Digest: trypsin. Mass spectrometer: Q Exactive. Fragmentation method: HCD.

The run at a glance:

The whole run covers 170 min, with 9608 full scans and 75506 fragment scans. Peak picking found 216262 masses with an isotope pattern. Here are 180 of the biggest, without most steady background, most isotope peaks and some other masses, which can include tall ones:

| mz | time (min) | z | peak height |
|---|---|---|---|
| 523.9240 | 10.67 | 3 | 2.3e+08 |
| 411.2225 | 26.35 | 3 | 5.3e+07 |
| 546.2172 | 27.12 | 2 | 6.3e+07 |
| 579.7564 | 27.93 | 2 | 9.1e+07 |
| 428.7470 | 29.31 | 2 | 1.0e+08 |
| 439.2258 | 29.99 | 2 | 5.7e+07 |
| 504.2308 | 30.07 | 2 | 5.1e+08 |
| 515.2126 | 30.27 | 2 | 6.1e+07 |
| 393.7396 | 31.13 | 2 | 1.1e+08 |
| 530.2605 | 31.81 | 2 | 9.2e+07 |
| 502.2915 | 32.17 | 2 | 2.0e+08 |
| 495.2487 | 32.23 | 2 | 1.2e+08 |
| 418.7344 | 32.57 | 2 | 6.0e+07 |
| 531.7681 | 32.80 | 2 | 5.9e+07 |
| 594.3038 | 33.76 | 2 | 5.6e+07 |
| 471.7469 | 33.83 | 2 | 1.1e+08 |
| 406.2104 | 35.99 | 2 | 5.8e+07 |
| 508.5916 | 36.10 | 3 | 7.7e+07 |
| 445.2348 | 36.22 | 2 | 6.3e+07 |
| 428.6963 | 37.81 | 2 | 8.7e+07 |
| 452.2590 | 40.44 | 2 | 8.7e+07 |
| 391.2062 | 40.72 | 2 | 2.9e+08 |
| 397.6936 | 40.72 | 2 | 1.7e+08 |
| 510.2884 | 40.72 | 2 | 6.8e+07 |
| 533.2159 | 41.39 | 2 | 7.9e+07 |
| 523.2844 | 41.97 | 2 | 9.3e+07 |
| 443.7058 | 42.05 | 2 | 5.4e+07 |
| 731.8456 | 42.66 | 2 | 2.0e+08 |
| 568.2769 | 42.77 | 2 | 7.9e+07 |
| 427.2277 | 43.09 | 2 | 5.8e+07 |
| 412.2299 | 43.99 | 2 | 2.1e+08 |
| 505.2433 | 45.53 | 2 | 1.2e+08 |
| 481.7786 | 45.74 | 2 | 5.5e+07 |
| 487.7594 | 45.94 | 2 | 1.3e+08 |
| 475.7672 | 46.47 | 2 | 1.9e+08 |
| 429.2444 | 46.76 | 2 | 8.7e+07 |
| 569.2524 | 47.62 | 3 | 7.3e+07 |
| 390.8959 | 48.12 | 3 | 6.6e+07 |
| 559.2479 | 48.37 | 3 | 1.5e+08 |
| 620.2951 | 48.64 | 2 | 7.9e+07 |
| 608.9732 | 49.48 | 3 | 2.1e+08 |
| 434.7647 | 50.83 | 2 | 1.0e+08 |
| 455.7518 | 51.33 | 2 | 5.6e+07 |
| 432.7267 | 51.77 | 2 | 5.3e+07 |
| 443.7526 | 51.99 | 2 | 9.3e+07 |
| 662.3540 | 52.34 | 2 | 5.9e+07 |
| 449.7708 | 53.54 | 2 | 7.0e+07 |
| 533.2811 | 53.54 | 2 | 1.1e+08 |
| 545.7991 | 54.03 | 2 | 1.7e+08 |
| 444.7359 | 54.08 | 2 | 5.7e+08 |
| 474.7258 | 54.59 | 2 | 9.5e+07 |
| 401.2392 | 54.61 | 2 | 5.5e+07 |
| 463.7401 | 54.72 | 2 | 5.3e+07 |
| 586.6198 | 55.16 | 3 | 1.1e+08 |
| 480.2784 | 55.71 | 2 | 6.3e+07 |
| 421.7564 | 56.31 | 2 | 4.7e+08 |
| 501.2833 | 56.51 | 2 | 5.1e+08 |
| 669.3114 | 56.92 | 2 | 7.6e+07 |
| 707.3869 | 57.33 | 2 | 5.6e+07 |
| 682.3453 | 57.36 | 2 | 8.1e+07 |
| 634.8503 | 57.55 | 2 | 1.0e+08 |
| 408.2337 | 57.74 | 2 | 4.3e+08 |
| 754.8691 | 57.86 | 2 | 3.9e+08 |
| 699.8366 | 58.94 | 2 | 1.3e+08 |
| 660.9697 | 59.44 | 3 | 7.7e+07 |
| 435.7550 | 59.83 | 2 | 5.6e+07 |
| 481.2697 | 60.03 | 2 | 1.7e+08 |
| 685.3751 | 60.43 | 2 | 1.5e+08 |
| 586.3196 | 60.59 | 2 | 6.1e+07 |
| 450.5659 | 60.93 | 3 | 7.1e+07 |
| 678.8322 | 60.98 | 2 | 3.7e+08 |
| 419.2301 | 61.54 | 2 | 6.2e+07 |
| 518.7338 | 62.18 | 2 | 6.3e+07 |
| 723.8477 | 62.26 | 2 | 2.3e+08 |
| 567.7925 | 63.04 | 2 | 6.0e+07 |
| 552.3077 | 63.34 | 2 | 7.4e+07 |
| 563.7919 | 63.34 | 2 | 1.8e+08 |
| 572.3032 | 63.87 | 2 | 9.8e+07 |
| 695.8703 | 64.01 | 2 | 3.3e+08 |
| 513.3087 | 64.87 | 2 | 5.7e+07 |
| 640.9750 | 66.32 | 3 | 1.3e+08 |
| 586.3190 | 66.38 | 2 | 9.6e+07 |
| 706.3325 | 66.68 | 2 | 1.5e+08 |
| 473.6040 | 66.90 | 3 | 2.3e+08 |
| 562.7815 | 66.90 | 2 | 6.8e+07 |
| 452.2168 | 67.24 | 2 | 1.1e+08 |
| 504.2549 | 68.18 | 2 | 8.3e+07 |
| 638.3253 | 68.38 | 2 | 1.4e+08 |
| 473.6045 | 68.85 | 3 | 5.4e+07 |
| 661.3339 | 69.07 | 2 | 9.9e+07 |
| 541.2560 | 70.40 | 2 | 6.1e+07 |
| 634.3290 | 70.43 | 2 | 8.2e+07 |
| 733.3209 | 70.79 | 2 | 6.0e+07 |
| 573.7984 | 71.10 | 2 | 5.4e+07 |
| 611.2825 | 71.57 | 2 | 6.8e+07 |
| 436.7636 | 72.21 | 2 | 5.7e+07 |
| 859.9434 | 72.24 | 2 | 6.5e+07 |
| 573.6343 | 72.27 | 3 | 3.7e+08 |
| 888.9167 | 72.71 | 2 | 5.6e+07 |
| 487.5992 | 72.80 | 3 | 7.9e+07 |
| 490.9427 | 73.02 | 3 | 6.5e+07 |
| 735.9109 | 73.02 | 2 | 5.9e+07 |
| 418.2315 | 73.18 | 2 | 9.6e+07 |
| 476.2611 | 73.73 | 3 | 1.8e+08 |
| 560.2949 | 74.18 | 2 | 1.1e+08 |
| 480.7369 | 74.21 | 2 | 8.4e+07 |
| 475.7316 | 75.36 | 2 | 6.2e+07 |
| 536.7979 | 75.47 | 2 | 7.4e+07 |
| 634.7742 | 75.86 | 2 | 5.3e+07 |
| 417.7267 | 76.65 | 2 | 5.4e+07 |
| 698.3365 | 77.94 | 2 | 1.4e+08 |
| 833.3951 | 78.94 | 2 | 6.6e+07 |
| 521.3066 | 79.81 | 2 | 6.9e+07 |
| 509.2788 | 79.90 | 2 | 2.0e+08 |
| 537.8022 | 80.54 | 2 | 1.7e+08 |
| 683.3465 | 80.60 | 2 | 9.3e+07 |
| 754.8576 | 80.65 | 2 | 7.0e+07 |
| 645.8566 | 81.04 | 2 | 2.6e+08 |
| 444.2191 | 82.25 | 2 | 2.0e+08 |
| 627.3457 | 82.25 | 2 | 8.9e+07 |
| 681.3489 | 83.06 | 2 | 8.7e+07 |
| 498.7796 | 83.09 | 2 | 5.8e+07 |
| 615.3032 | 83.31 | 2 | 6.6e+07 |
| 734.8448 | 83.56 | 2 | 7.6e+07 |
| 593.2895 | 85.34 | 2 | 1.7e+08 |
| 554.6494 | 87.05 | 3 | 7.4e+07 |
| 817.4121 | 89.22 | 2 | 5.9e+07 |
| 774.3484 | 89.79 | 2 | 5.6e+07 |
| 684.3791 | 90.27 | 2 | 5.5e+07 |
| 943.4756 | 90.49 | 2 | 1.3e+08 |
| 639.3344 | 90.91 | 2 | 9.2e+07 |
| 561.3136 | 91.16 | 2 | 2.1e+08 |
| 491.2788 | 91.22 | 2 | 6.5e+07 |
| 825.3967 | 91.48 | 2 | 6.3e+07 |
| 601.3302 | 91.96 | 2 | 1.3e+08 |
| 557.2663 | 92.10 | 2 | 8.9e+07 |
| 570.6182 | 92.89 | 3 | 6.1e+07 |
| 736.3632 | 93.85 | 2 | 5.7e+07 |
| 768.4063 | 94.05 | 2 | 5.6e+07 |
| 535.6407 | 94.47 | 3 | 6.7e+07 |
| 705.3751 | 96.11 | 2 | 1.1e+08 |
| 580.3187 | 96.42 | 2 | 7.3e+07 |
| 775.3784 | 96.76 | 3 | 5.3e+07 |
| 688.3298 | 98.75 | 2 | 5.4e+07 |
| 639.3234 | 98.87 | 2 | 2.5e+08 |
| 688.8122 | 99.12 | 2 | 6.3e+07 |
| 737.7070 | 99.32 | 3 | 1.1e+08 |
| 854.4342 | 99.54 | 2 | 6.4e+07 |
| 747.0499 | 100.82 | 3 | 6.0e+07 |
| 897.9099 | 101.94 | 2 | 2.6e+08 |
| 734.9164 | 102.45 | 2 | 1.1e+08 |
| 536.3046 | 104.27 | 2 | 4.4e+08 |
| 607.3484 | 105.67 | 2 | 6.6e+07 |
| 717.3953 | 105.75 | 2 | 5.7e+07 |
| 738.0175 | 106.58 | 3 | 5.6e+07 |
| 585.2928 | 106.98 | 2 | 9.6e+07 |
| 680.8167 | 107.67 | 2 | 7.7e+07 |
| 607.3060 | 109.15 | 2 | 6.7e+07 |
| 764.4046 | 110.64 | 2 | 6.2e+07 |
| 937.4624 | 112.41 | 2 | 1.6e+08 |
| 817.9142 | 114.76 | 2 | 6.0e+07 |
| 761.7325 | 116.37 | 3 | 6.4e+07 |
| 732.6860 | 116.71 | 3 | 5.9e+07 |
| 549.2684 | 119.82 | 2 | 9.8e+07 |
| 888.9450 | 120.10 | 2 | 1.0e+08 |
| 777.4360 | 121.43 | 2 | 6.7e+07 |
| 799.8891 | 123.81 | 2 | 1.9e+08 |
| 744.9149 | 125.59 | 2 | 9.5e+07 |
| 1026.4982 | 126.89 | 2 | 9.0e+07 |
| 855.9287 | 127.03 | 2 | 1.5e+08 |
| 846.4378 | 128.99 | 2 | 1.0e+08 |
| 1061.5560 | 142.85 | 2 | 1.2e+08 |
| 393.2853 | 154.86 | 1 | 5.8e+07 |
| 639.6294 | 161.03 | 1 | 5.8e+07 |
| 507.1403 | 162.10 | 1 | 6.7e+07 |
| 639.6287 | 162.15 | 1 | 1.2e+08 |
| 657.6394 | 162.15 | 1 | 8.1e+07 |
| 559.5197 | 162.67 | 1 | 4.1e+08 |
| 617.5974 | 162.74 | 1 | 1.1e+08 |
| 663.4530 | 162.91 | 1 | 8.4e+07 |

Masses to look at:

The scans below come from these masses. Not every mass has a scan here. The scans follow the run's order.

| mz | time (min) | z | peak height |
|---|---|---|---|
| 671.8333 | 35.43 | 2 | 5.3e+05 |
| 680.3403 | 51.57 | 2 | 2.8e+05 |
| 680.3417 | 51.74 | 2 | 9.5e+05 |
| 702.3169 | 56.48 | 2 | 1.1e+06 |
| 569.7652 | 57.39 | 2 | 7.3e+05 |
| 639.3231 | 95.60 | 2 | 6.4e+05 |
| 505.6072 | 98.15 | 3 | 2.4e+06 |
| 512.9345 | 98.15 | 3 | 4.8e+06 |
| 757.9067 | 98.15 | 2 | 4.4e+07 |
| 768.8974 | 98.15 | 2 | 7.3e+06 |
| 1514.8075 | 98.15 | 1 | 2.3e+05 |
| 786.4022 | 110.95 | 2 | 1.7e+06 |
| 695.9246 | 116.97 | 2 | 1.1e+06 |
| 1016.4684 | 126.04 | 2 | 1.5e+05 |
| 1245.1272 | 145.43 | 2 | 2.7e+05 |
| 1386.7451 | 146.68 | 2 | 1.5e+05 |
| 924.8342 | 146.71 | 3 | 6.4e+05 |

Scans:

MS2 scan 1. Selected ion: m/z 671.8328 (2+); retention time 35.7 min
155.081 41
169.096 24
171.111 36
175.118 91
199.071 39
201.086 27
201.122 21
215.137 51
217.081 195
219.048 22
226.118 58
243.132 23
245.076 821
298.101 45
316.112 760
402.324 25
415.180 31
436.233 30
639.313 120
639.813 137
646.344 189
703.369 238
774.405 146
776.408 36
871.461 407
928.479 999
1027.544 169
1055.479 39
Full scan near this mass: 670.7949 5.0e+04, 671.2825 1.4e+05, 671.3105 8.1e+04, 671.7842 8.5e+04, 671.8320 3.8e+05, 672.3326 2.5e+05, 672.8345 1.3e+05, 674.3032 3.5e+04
Call: DEAVGPAGPTTATR, secure
Ions assigned:
mz,ion
175.118,y1
646.344,y6
703.369,y7
774.405,y8
871.461,y9
436.233,y9^2+
928.479,y10
1027.544,y11
245.076,b2
316.112,b3
415.180,b4
298.101,b3-H2O
217.081,a2
155.081,internal-GP
169.096,internal-PA
171.111,internal-AV
201.086,internal-EA
226.118,internal-GPA

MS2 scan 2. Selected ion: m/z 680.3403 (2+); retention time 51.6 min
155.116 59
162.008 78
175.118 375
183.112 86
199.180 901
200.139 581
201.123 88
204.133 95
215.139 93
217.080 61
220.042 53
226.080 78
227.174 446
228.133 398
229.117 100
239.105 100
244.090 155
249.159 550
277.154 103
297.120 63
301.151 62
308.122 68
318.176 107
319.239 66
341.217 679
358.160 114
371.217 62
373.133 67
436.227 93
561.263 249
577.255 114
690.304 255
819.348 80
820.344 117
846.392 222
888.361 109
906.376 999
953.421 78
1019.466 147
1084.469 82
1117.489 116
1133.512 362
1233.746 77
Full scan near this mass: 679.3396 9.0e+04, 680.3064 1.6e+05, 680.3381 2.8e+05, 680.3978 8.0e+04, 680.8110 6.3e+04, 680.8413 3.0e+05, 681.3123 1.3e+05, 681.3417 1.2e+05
Call: IINISEEGGENGK, secure
Ions assigned:
mz,ion
204.133,y2
318.176,y3
561.263,y6
690.304,y7
819.348,y8
906.376,y9
1019.466,y10
1133.512,y11
227.174,b2
341.217,b3
301.151,y3-NH3
888.361,y9-H2O
199.180,a2
183.112,internal-IS-H2O
200.139,internal-IN-CO
201.123,internal-IS
217.080,internal-SE
226.080,internal-EN-H2O
228.133,internal-IN
244.090,internal-EN
373.133,internal-EEGG

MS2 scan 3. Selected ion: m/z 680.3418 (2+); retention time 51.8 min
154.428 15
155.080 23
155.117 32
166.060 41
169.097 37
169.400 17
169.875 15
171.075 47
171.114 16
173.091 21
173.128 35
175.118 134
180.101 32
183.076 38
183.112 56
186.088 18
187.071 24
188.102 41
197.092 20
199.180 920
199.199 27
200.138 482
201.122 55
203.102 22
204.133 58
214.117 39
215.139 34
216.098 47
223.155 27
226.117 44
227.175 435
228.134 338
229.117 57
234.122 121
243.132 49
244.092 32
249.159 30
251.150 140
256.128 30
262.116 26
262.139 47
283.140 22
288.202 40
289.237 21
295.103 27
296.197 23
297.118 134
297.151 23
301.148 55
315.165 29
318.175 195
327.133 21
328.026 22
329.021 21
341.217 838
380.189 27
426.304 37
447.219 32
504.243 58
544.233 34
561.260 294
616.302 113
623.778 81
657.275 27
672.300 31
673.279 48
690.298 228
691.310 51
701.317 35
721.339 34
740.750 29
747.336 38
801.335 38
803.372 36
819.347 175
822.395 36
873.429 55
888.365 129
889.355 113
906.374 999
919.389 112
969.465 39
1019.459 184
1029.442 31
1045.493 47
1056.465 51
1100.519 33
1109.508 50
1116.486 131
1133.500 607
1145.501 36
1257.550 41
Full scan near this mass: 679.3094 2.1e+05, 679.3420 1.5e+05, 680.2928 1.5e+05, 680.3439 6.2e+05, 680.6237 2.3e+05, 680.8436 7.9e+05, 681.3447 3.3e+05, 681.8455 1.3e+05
The same precursor as scan 2 and at about the same time. The peaks in common include scan 2's y2, y3, y6, y7, y8, y9, y10 and y11.
Call: IINISEEGGENGK, secure
Ions assigned:
mz,ion
204.133,y2
318.175,y3
447.219,y4
504.243,y5
561.260,y6
690.298,y7
819.347,y8
906.374,y9
1019.459,y10
1133.500,y11
227.175,b2
341.217,b3
301.148,y3-NH3
544.233,y6-NH3
673.279,y7-NH3
801.335,y8-H2O
888.365,y9-H2O
889.355,y9-NH3
1116.486,y11-NH3
199.180,a2
173.128,internal-IS-CO
183.112,internal-IS-H2O
187.071,internal-EG
200.138,internal-IN-CO
201.122,internal-IS
216.098,internal-EN-CO
228.134,internal-IN
244.092,internal-EN
315.165,internal-NIS

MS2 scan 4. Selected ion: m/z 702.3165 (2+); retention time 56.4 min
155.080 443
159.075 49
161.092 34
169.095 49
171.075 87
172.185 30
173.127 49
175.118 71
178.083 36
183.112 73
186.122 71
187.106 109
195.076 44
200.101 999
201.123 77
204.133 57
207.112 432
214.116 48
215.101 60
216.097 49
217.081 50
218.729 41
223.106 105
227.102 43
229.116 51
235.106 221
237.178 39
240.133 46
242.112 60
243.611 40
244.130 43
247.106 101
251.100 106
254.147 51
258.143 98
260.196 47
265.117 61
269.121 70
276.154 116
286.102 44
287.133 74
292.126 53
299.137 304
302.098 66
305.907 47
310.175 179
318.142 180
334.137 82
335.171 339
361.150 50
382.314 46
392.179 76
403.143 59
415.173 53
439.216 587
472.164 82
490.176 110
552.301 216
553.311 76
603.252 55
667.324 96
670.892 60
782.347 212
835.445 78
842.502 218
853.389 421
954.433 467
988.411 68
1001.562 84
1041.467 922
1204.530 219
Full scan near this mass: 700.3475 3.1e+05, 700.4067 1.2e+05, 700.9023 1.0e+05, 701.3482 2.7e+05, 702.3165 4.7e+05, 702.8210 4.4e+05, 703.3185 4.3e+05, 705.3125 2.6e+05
Call: GAAYSTADDIYEK, secure
Ions assigned:
mz,ion
276.154,y2
439.216,y3
552.301,y4
667.324,y5
782.347,y6
853.389,y7
954.433,y8
1041.467,y9
1204.530,y10
200.101,b3
258.143,y2-H2O
201.123,internal-DI-CO
207.112,internal-AY-CO
223.106,internal-YS-CO
229.116,internal-DI
235.106,internal-AY
251.100,internal-YS
302.098,internal-ADD
392.179,internal-DIY
403.143,internal-TADD

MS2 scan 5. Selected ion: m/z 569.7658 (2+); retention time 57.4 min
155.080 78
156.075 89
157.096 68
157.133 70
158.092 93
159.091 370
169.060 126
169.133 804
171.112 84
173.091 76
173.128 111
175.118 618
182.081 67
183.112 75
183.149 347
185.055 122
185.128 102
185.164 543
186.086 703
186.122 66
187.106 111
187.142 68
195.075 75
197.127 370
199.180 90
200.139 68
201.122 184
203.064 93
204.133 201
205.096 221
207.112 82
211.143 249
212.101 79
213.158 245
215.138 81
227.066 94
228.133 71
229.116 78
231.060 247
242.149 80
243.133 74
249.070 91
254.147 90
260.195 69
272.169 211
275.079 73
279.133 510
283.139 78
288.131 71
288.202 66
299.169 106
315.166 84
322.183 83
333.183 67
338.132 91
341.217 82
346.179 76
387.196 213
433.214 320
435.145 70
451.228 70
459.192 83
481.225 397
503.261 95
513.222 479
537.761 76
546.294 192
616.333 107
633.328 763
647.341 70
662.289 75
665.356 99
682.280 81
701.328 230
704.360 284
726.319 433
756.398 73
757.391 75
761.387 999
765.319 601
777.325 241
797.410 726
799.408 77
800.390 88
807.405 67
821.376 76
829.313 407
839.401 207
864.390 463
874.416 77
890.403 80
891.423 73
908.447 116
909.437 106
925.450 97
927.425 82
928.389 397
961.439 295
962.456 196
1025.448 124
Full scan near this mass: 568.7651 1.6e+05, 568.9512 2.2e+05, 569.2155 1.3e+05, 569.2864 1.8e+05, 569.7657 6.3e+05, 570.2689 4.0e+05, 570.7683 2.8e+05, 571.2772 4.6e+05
Call: DDFGASLSGNR, probable
Ions assigned:
mz,ion
175.118,y1
346.179,y3
433.214,y4
546.294,y5
633.328,y6
704.360,y7
761.387,y8
908.447,y9
231.060,b2
435.145,b4
158.092,y1-NH3
891.423,y9-NH3
203.064,a2

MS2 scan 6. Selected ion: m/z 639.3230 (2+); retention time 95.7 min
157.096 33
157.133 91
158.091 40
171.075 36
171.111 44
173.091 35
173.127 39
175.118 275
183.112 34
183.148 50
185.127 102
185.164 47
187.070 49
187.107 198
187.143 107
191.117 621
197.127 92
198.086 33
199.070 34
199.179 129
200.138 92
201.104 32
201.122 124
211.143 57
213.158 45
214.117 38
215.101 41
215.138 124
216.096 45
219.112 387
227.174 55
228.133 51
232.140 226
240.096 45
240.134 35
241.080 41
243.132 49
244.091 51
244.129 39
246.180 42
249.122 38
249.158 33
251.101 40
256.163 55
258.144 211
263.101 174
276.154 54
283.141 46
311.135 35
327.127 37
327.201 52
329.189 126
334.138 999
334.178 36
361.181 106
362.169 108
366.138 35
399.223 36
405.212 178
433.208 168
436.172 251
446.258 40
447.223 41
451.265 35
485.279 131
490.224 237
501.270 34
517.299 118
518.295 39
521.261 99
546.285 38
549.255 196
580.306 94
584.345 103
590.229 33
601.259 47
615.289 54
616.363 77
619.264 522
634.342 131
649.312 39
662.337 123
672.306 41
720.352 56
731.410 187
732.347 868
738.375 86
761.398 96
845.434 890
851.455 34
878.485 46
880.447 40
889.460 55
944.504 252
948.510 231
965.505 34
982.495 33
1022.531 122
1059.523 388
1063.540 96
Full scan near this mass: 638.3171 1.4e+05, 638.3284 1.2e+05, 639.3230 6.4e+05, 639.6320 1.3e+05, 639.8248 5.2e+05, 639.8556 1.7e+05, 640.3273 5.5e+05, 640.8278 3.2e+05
Call: AFDVLIEEEGR, secure
Ions assigned:
mz,ion
175.118,y1
232.140,y2
361.181,y3
490.224,y4
619.264,y5
732.347,y6
845.434,y7
944.504,y8
1059.523,y9
219.112,b2
334.138,b3
433.208,b4
546.285,b5
158.091,y1-NH3
601.259,y5-H2O
521.261,y9-H2O^2+
201.104,b2-H2O
191.117,a2
405.212,a4
518.295,a5
185.164,internal-VL-CO
187.070,internal-EG
187.107,internal-DV-CO
199.179,internal-LI-CO
213.158,internal-VL
215.101,internal-DV
215.138,internal-IE-CO
227.174,internal-LI
243.132,internal-IE
263.101,internal-FD
362.169,internal-FDV

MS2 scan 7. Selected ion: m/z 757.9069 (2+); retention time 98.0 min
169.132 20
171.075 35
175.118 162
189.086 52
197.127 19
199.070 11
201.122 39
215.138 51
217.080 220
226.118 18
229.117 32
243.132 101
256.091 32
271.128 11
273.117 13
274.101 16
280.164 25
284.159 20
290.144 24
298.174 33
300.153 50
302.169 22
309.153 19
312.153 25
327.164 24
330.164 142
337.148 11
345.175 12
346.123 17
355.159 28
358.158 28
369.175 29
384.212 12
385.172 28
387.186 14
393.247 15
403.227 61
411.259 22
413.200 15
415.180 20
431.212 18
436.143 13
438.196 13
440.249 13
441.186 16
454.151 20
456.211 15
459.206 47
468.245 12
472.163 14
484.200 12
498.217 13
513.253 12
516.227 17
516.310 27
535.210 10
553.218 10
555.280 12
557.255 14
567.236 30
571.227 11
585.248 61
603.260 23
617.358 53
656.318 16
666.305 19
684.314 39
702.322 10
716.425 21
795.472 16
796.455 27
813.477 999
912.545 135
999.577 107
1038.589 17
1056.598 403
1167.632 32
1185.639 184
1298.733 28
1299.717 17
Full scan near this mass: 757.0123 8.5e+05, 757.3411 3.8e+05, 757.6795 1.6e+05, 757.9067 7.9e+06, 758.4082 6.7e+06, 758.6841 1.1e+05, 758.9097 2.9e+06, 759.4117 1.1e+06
Call: TDLEGSVPVTIIDR, secure
Ions assigned:
mz,ion
175.118,y1
290.144,y2
403.227,y3
516.310,y4
617.358,y5
716.425,y6
813.477,y7
912.545,y8
999.577,y9
1056.598,y10
1185.639,y11
1298.733,y12
217.080,b2
330.164,b3
459.206,b4
516.227,b5
603.260,b6
702.322,b7
273.117,y2-NH3
795.472,y7-H2O
796.455,y7-NH3
1038.589,y10-H2O
1167.632,y11-H2O
199.070,b2-H2O
312.153,b3-H2O
498.217,b5-H2O
585.248,b6-H2O
684.314,b7-H2O
189.086,a2
302.169,a3
431.212,a4
169.132,internal-VP-CO
197.127,internal-VP
201.122,internal-VT
215.138,internal-TI
229.117,internal-DL
243.132,internal-LE
256.091,internal-EGS-H2O
274.101,internal-EGS
280.164,internal-PVT-H2O
284.159,internal-SVP
298.174,internal-PVT
300.153,internal-LEG
358.158,internal-DLE
387.186,internal-LEGS
411.259,internal-PVTI
415.180,internal-DLEG

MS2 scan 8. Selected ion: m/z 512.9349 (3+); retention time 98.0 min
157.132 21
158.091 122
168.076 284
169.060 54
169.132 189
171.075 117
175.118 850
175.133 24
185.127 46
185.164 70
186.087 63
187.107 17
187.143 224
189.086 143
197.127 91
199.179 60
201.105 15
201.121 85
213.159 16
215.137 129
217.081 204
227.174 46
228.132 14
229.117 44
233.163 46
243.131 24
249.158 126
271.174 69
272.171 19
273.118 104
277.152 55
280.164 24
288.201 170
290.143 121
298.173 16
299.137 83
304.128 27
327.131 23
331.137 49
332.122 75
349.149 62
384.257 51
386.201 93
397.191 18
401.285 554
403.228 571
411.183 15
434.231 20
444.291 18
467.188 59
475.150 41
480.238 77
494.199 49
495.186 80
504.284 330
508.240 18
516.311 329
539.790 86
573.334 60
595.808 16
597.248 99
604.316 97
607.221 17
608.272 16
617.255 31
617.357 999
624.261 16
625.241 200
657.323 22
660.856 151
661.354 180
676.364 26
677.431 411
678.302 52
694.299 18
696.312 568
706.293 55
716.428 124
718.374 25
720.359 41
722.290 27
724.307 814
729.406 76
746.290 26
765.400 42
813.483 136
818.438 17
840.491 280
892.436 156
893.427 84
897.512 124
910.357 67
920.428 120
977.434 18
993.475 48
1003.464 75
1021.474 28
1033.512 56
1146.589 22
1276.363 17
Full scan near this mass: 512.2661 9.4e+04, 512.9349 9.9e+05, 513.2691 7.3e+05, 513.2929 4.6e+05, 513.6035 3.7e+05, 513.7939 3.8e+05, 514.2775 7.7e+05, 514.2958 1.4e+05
Against scan 7, this peptide measures about 21.98 Da heavier. The peaks in common include scan 7's b2, y1, y2, y3, y4, y5, y6 and y7. Shifted by that mass: scan 7's b6 to 625.241, b7 to 724.307.
Call: TDLEGSVPVTIIDR and a sodium ion in place of a proton (+21.982 Da), position not fixed by the fragments, probable
Ions assigned:
mz,ion
175.118,y1
290.143,y2
403.228,y3
516.311,y4
617.357,y5
716.428,y6
813.483,y7
604.316,y11^2+
660.856,y12^2+
718.374,y13^2+
217.081,b2
625.241,b6
724.307,b7
920.428,b9
1021.474,b10
158.091,y1-NH3
273.118,y2-NH3
386.201,y3-NH3
595.808,y11-NH3^2+
706.293,b7-H2O
1003.464,b10-H2O
189.086,a2
597.248,a6
696.312,a7
892.436,a9
993.475,a10
169.132,internal-VP-CO
187.107,internal-SV
187.143,internal-TI-CO
197.127,internal-VP
199.179,internal-II-CO
201.121,internal-VT
215.137,internal-TI
227.174,internal-II
229.117,internal-DL
280.164,internal-PVT-H2O
298.173,internal-PVT
661.354,y12^2+ M+1

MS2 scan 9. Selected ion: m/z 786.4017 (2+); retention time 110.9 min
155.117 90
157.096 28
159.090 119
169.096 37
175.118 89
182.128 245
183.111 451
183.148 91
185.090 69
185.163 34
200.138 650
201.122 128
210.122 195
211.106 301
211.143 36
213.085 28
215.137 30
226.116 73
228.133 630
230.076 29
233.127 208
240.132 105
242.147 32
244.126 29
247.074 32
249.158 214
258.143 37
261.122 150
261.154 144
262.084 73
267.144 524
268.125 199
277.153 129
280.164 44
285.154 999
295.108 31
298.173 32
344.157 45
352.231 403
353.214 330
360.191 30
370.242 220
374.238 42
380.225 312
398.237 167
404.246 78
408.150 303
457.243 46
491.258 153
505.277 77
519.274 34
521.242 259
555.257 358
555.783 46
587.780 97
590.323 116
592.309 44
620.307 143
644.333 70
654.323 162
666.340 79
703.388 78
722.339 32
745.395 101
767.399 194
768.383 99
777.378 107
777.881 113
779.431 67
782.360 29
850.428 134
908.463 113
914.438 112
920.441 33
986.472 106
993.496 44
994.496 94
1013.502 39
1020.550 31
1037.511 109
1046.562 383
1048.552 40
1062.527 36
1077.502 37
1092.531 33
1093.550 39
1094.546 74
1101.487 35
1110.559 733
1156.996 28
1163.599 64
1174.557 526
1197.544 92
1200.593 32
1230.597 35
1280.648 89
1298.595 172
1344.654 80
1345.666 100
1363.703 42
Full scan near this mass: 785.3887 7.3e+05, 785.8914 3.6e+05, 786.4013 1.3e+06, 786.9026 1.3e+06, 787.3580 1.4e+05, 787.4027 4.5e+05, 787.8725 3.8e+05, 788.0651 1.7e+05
Call: QVGIPYM[Oxidation]IVFM[Oxidation]NK, secure
Ions assigned:
mz,ion
261.154,y2
555.257,y4
654.323,y5
767.399,y6
914.438,y7
1077.502,y8
1174.557,y9
587.780,y9^2+
1344.654,y11
228.133,b2
285.154,b3
398.237,b4
244.126,y2-NH3
491.258,y4-CH4SO
590.323,y5-CH4SO
1013.502,y8-CH4SO
1110.559,y9-CH4SO
555.783,y9-CH4SO^2+
210.122,b2-H2O
211.106,b2-NH3
267.144,b3-H2O
268.125,b3-NH3
380.225,b4-H2O
200.138,a2
370.242,a4
777.881,precursor-NH3^2+
157.096,internal-VG
183.148,internal-IP-CO
211.143,internal-IP
233.127,internal-PY-CO
261.122,internal-PY
262.084,internal-M[Oxidation]N
295.108,internal-FM[Oxidation]
360.191,internal-M[Oxidation]IV
521.242,internal-IPYM[Oxidation]
620.307,internal-PYM[Oxidation]IV
1345.666,y11 M+1

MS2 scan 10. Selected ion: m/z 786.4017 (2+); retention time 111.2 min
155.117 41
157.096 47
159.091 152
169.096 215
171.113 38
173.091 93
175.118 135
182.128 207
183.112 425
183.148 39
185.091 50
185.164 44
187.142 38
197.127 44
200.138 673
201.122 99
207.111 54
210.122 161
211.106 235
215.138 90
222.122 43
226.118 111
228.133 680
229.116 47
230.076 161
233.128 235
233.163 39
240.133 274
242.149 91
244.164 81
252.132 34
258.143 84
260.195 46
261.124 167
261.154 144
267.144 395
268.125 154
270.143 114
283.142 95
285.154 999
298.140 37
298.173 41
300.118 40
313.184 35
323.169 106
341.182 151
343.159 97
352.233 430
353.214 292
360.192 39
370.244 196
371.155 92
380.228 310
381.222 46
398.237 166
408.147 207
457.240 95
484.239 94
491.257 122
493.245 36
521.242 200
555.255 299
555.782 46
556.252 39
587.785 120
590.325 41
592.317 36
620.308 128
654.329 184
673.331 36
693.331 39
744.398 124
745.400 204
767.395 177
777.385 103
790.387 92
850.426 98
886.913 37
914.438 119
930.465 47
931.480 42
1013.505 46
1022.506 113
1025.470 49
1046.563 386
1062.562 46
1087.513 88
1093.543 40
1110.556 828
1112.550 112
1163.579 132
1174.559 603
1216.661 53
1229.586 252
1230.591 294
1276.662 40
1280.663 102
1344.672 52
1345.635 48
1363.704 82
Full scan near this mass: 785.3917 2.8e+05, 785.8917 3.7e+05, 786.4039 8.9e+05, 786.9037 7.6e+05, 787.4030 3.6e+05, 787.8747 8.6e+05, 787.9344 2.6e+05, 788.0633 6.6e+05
The same precursor as scan 9 and at about the same time. Recurring here: that scan's y2, y4, y5, y6, y7, y9, y9^2+ and y11.
Call: QVGIPYM[Oxidation]IVFM[Oxidation]NK, secure
Ions assigned:
mz,ion
261.154,y2
555.255,y4
654.329,y5
767.395,y6
914.438,y7
1174.559,y9
587.785,y9^2+
1344.672,y11
228.133,b2
285.154,b3
398.237,b4
491.257,y4-CH4SO
590.325,y5-CH4SO
1013.505,y8-CH4SO
1110.556,y9-CH4SO
555.782,y9-CH4SO^2+
1280.663,y11-CH4SO
210.122,b2-H2O
211.106,b2-NH3
267.144,b3-H2O
268.125,b3-NH3
380.228,b4-H2O
200.138,a2
370.244,a4
777.385,precursor-H2O^2+
360.192,internal-M[Oxidation]IV
521.242,internal-IPYM[Oxidation]
620.308,internal-PYM[Oxidation]IV

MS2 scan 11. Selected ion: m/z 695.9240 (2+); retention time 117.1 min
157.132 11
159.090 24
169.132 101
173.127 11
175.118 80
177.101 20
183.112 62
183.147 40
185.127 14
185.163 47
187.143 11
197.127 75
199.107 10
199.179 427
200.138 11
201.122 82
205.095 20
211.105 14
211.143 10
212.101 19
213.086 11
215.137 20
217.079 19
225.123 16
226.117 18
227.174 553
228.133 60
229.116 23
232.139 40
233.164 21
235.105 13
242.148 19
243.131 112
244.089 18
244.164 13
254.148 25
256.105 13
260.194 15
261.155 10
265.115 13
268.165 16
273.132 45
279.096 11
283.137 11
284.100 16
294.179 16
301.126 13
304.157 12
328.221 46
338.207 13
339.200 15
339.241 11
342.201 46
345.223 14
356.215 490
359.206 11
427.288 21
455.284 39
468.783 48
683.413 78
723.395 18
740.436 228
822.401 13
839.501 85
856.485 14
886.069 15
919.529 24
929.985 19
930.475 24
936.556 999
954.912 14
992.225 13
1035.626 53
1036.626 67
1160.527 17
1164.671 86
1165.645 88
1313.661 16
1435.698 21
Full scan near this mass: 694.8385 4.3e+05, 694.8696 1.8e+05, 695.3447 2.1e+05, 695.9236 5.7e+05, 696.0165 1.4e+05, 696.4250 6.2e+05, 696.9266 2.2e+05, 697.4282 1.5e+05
Call: ILEVPVGPQLLGR, secure
Ions assigned:
mz,ion
175.118,y1
232.139,y2
345.223,y3
683.413,y6
740.436,y7
839.501,y8
936.556,y9
468.783,y9^2+
1035.626,y10
1164.671,y11
227.174,b2
356.215,b3
455.284,b4
919.529,y9-NH3
338.207,b3-H2O
199.179,a2
328.221,a3
427.288,a4
169.132,internal-VP-CO
197.127,internal-VP
201.122,internal-EV-CO
211.105,internal-EV-H2O
215.137,internal-LE-CO
225.123,internal-LE-H2O
226.117,internal-PQ
229.116,internal-EV
242.148,internal-QL
243.131,internal-LE
254.148,internal-PVG
283.137,internal-GPQ
339.200,internal-PQL
342.201,internal-LEV
1036.626,y10 M+1

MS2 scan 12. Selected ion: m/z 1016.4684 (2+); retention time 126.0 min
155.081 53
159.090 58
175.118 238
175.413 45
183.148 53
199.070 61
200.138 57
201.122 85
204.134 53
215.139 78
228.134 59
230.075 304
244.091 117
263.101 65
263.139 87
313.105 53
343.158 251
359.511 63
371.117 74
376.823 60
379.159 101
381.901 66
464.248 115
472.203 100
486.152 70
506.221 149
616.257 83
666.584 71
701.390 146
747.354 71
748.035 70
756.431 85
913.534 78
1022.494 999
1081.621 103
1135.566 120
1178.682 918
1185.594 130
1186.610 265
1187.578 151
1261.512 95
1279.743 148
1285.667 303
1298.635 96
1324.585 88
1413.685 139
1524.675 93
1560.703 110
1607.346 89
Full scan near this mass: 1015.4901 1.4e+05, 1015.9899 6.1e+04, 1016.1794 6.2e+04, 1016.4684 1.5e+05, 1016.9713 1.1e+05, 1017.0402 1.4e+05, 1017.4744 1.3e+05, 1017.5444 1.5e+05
Call: NDIEFDYLPGEGAFYGPK, probable
Ions assigned:
mz,ion
464.248,y4
1022.494,y10
1135.566,y11
1298.635,y12
1413.685,y13
1560.703,y14
230.075,b2
343.158,b3
472.203,b4
244.091,internal-GEG

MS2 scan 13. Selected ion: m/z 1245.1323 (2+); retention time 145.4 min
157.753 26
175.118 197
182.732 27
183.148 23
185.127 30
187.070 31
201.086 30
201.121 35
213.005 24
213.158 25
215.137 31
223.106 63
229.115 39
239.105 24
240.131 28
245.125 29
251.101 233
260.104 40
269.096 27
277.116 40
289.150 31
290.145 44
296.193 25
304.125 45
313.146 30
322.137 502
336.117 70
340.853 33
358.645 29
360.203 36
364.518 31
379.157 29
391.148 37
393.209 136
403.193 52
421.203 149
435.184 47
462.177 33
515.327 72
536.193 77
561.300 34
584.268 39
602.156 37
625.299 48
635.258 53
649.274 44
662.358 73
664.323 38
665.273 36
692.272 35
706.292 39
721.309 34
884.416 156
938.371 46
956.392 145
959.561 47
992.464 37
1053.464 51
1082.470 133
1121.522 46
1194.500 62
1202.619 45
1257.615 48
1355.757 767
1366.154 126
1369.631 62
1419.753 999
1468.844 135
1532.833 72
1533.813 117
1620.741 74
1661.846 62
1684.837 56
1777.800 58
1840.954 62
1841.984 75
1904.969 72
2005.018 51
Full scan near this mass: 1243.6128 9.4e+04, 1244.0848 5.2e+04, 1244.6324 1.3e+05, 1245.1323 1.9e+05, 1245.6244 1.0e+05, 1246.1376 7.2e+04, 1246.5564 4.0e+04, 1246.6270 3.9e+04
Call: SYAVYGDAEIPFSEALLM[Oxidation]GLAVR as its M+1 isotope, probable
Ions assigned:
mz,ion
175.118,y1
515.327,y5
662.358,y6
959.561,y9
1419.753,y13
1532.833,y14
1904.969,y18
251.101,b2
322.137,b3
421.203,b4
584.268,b5
956.392,b9
1355.757,y13-CH4SO
1468.844,y14-CH4SO
1840.954,y18-CH4SO
304.125,b3-H2O
403.193,b4-H2O
938.371,b9-H2O
223.106,a2
393.209,a4
185.127,internal-AL
187.070,internal-DA
201.086,internal-AE
245.125,internal-PF
336.117,internal-YGD
435.184,internal-VYGD

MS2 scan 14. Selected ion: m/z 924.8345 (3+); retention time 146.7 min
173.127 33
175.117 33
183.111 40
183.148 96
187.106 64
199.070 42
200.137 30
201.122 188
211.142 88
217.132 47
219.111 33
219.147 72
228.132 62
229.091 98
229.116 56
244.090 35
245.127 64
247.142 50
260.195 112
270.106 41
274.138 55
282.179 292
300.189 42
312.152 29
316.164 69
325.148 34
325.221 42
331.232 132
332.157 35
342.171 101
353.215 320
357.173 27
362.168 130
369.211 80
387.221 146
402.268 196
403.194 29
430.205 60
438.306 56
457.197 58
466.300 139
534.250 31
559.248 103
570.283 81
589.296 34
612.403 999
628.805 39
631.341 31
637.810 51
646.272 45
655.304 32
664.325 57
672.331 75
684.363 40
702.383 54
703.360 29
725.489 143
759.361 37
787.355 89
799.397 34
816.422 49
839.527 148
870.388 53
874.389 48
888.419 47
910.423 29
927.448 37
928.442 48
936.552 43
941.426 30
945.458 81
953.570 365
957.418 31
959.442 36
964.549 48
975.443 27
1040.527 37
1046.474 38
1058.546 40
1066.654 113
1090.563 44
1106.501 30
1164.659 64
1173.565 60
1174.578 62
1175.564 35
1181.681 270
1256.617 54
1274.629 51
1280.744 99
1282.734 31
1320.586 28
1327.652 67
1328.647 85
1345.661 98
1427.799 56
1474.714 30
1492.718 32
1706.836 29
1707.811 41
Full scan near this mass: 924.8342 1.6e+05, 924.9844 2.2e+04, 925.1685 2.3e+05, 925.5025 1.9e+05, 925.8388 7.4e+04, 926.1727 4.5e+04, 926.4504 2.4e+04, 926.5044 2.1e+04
Call: ISVSPFANEIDTAFVDINNIPIAAIK, secure
Ions assigned:
mz,ion
260.195,y2
331.232,y3
402.268,y4
612.403,y6
725.489,y7
839.527,y8
953.570,y9
1066.654,y10
1181.681,y11
1280.744,y12
1427.799,y13
201.122,b2
300.189,b3
387.221,b4
631.341,b6
702.383,b7
816.422,b8
945.458,b9
1058.546,b10
1173.565,b11
1274.629,b12
1345.661,b13
1492.718,b14
936.552,y9-NH3
1164.659,y11-NH3
183.111,b2-H2O
282.179,b3-H2O
369.211,b4-H2O
684.363,b7-H2O
799.397,b8-NH3
927.448,b9-H2O
928.442,b9-NH3
1040.527,b10-H2O
1256.617,b12-H2O
1327.652,b13-H2O
1474.714,b14-H2O
173.127,a2
183.148,internal-IP-CO
187.106,internal-SV
200.137,internal-IN-CO
211.142,internal-IP
217.132,internal-PF-CO
219.111,internal-FA
219.147,internal-FV-CO
228.132,internal-IN
229.091,internal-NN
229.116,internal-ID
244.090,internal-NE
245.127,internal-PF
247.142,internal-FV
274.138,internal-SVS
316.164,internal-PFA
332.157,internal-SPF
353.215,internal-PIAA
357.173,internal-NEI
362.168,internal-FVD
403.194,internal-SPFA
430.205,internal-PFAN
457.197,internal-DINN
466.300,internal-PIAAI
559.248,internal-PFANE
672.331,internal-PFANEI
1174.578,b11 M+1
1328.647,b13-H2O M+1

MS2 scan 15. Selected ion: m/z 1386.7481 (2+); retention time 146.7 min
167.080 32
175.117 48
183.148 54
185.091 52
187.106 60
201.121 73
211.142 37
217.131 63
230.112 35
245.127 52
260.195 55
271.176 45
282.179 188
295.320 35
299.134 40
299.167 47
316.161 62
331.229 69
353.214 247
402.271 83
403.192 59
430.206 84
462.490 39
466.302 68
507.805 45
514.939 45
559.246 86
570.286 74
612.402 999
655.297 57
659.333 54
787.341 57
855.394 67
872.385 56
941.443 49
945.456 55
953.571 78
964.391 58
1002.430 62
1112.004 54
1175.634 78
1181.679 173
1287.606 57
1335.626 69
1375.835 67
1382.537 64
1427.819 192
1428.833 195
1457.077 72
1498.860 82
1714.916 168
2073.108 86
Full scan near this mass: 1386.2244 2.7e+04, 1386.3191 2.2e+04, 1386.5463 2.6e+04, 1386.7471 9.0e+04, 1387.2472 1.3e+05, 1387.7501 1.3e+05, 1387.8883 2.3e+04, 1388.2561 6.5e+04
Same neutral mass as scan 14, at another charge and at about the same time. Recurring here: scan 14's b9, y2, y3, y4, y6, y9, y11 and y13.
Call: ISVSPFANEIDTAFVDINNIPIAAIK, probable
Ions assigned:
mz,ion
260.195,y2
331.229,y3
402.271,y4
612.402,y6
953.571,y9
1181.679,y11
1427.819,y13
1498.860,y14
1714.916,y16
201.121,b2
945.456,b9
282.179,b3-H2O
167.080,internal-SP-H2O
183.148,internal-IP-CO
185.091,internal-SP
187.106,internal-SV
211.142,internal-IP
217.131,internal-PF-CO
245.127,internal-PF
316.161,internal-PFA
353.214,internal-PIAA
403.192,internal-SPFA
430.206,internal-PFAN
466.302,internal-PIAAI
559.246,internal-PFANE
1428.833,y13 M+1

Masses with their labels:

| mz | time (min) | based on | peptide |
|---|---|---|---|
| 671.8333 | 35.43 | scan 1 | DEAVGPAGPTTATR |
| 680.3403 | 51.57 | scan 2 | IINISEEGGENGK |
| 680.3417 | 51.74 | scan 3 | IINISEEGGENGK |
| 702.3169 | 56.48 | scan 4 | GAAYSTADDIYEK |
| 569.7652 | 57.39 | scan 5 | DDFGASLSGNR |
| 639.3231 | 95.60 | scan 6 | AFDVLIEEEGR |
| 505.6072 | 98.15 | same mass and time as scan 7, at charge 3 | TDLEGSVPVTIIDR |
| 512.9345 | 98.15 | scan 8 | TDLEGSVPVTIIDR, carrying a sodium ion in place of a proton (+21.982 Da) at an undetermined site |
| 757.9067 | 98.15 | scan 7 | TDLEGSVPVTIIDR |
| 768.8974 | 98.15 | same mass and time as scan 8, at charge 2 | TDLEGSVPVTIIDR and a sodium ion in place of a proton (+21.982 Da), position not fixed by the fragments |
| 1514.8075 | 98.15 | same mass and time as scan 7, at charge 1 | TDLEGSVPVTIIDR |
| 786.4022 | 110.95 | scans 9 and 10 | QVGIPYM[Oxidation]IVFM[Oxidation]NK |
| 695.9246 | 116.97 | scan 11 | ILEVPVGPQLLGR |
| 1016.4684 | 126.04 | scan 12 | NDIEFDYLPGEGAFYGPK |
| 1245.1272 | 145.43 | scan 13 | SYAVYGDAEIPFSEALLM[Oxidation]GLAVR as its M+1 isotope |
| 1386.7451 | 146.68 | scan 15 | ISVSPFANEIDTAFVDINNIPIAAIK |
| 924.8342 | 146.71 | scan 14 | ISVSPFANEIDTAFVDINNIPIAAIK |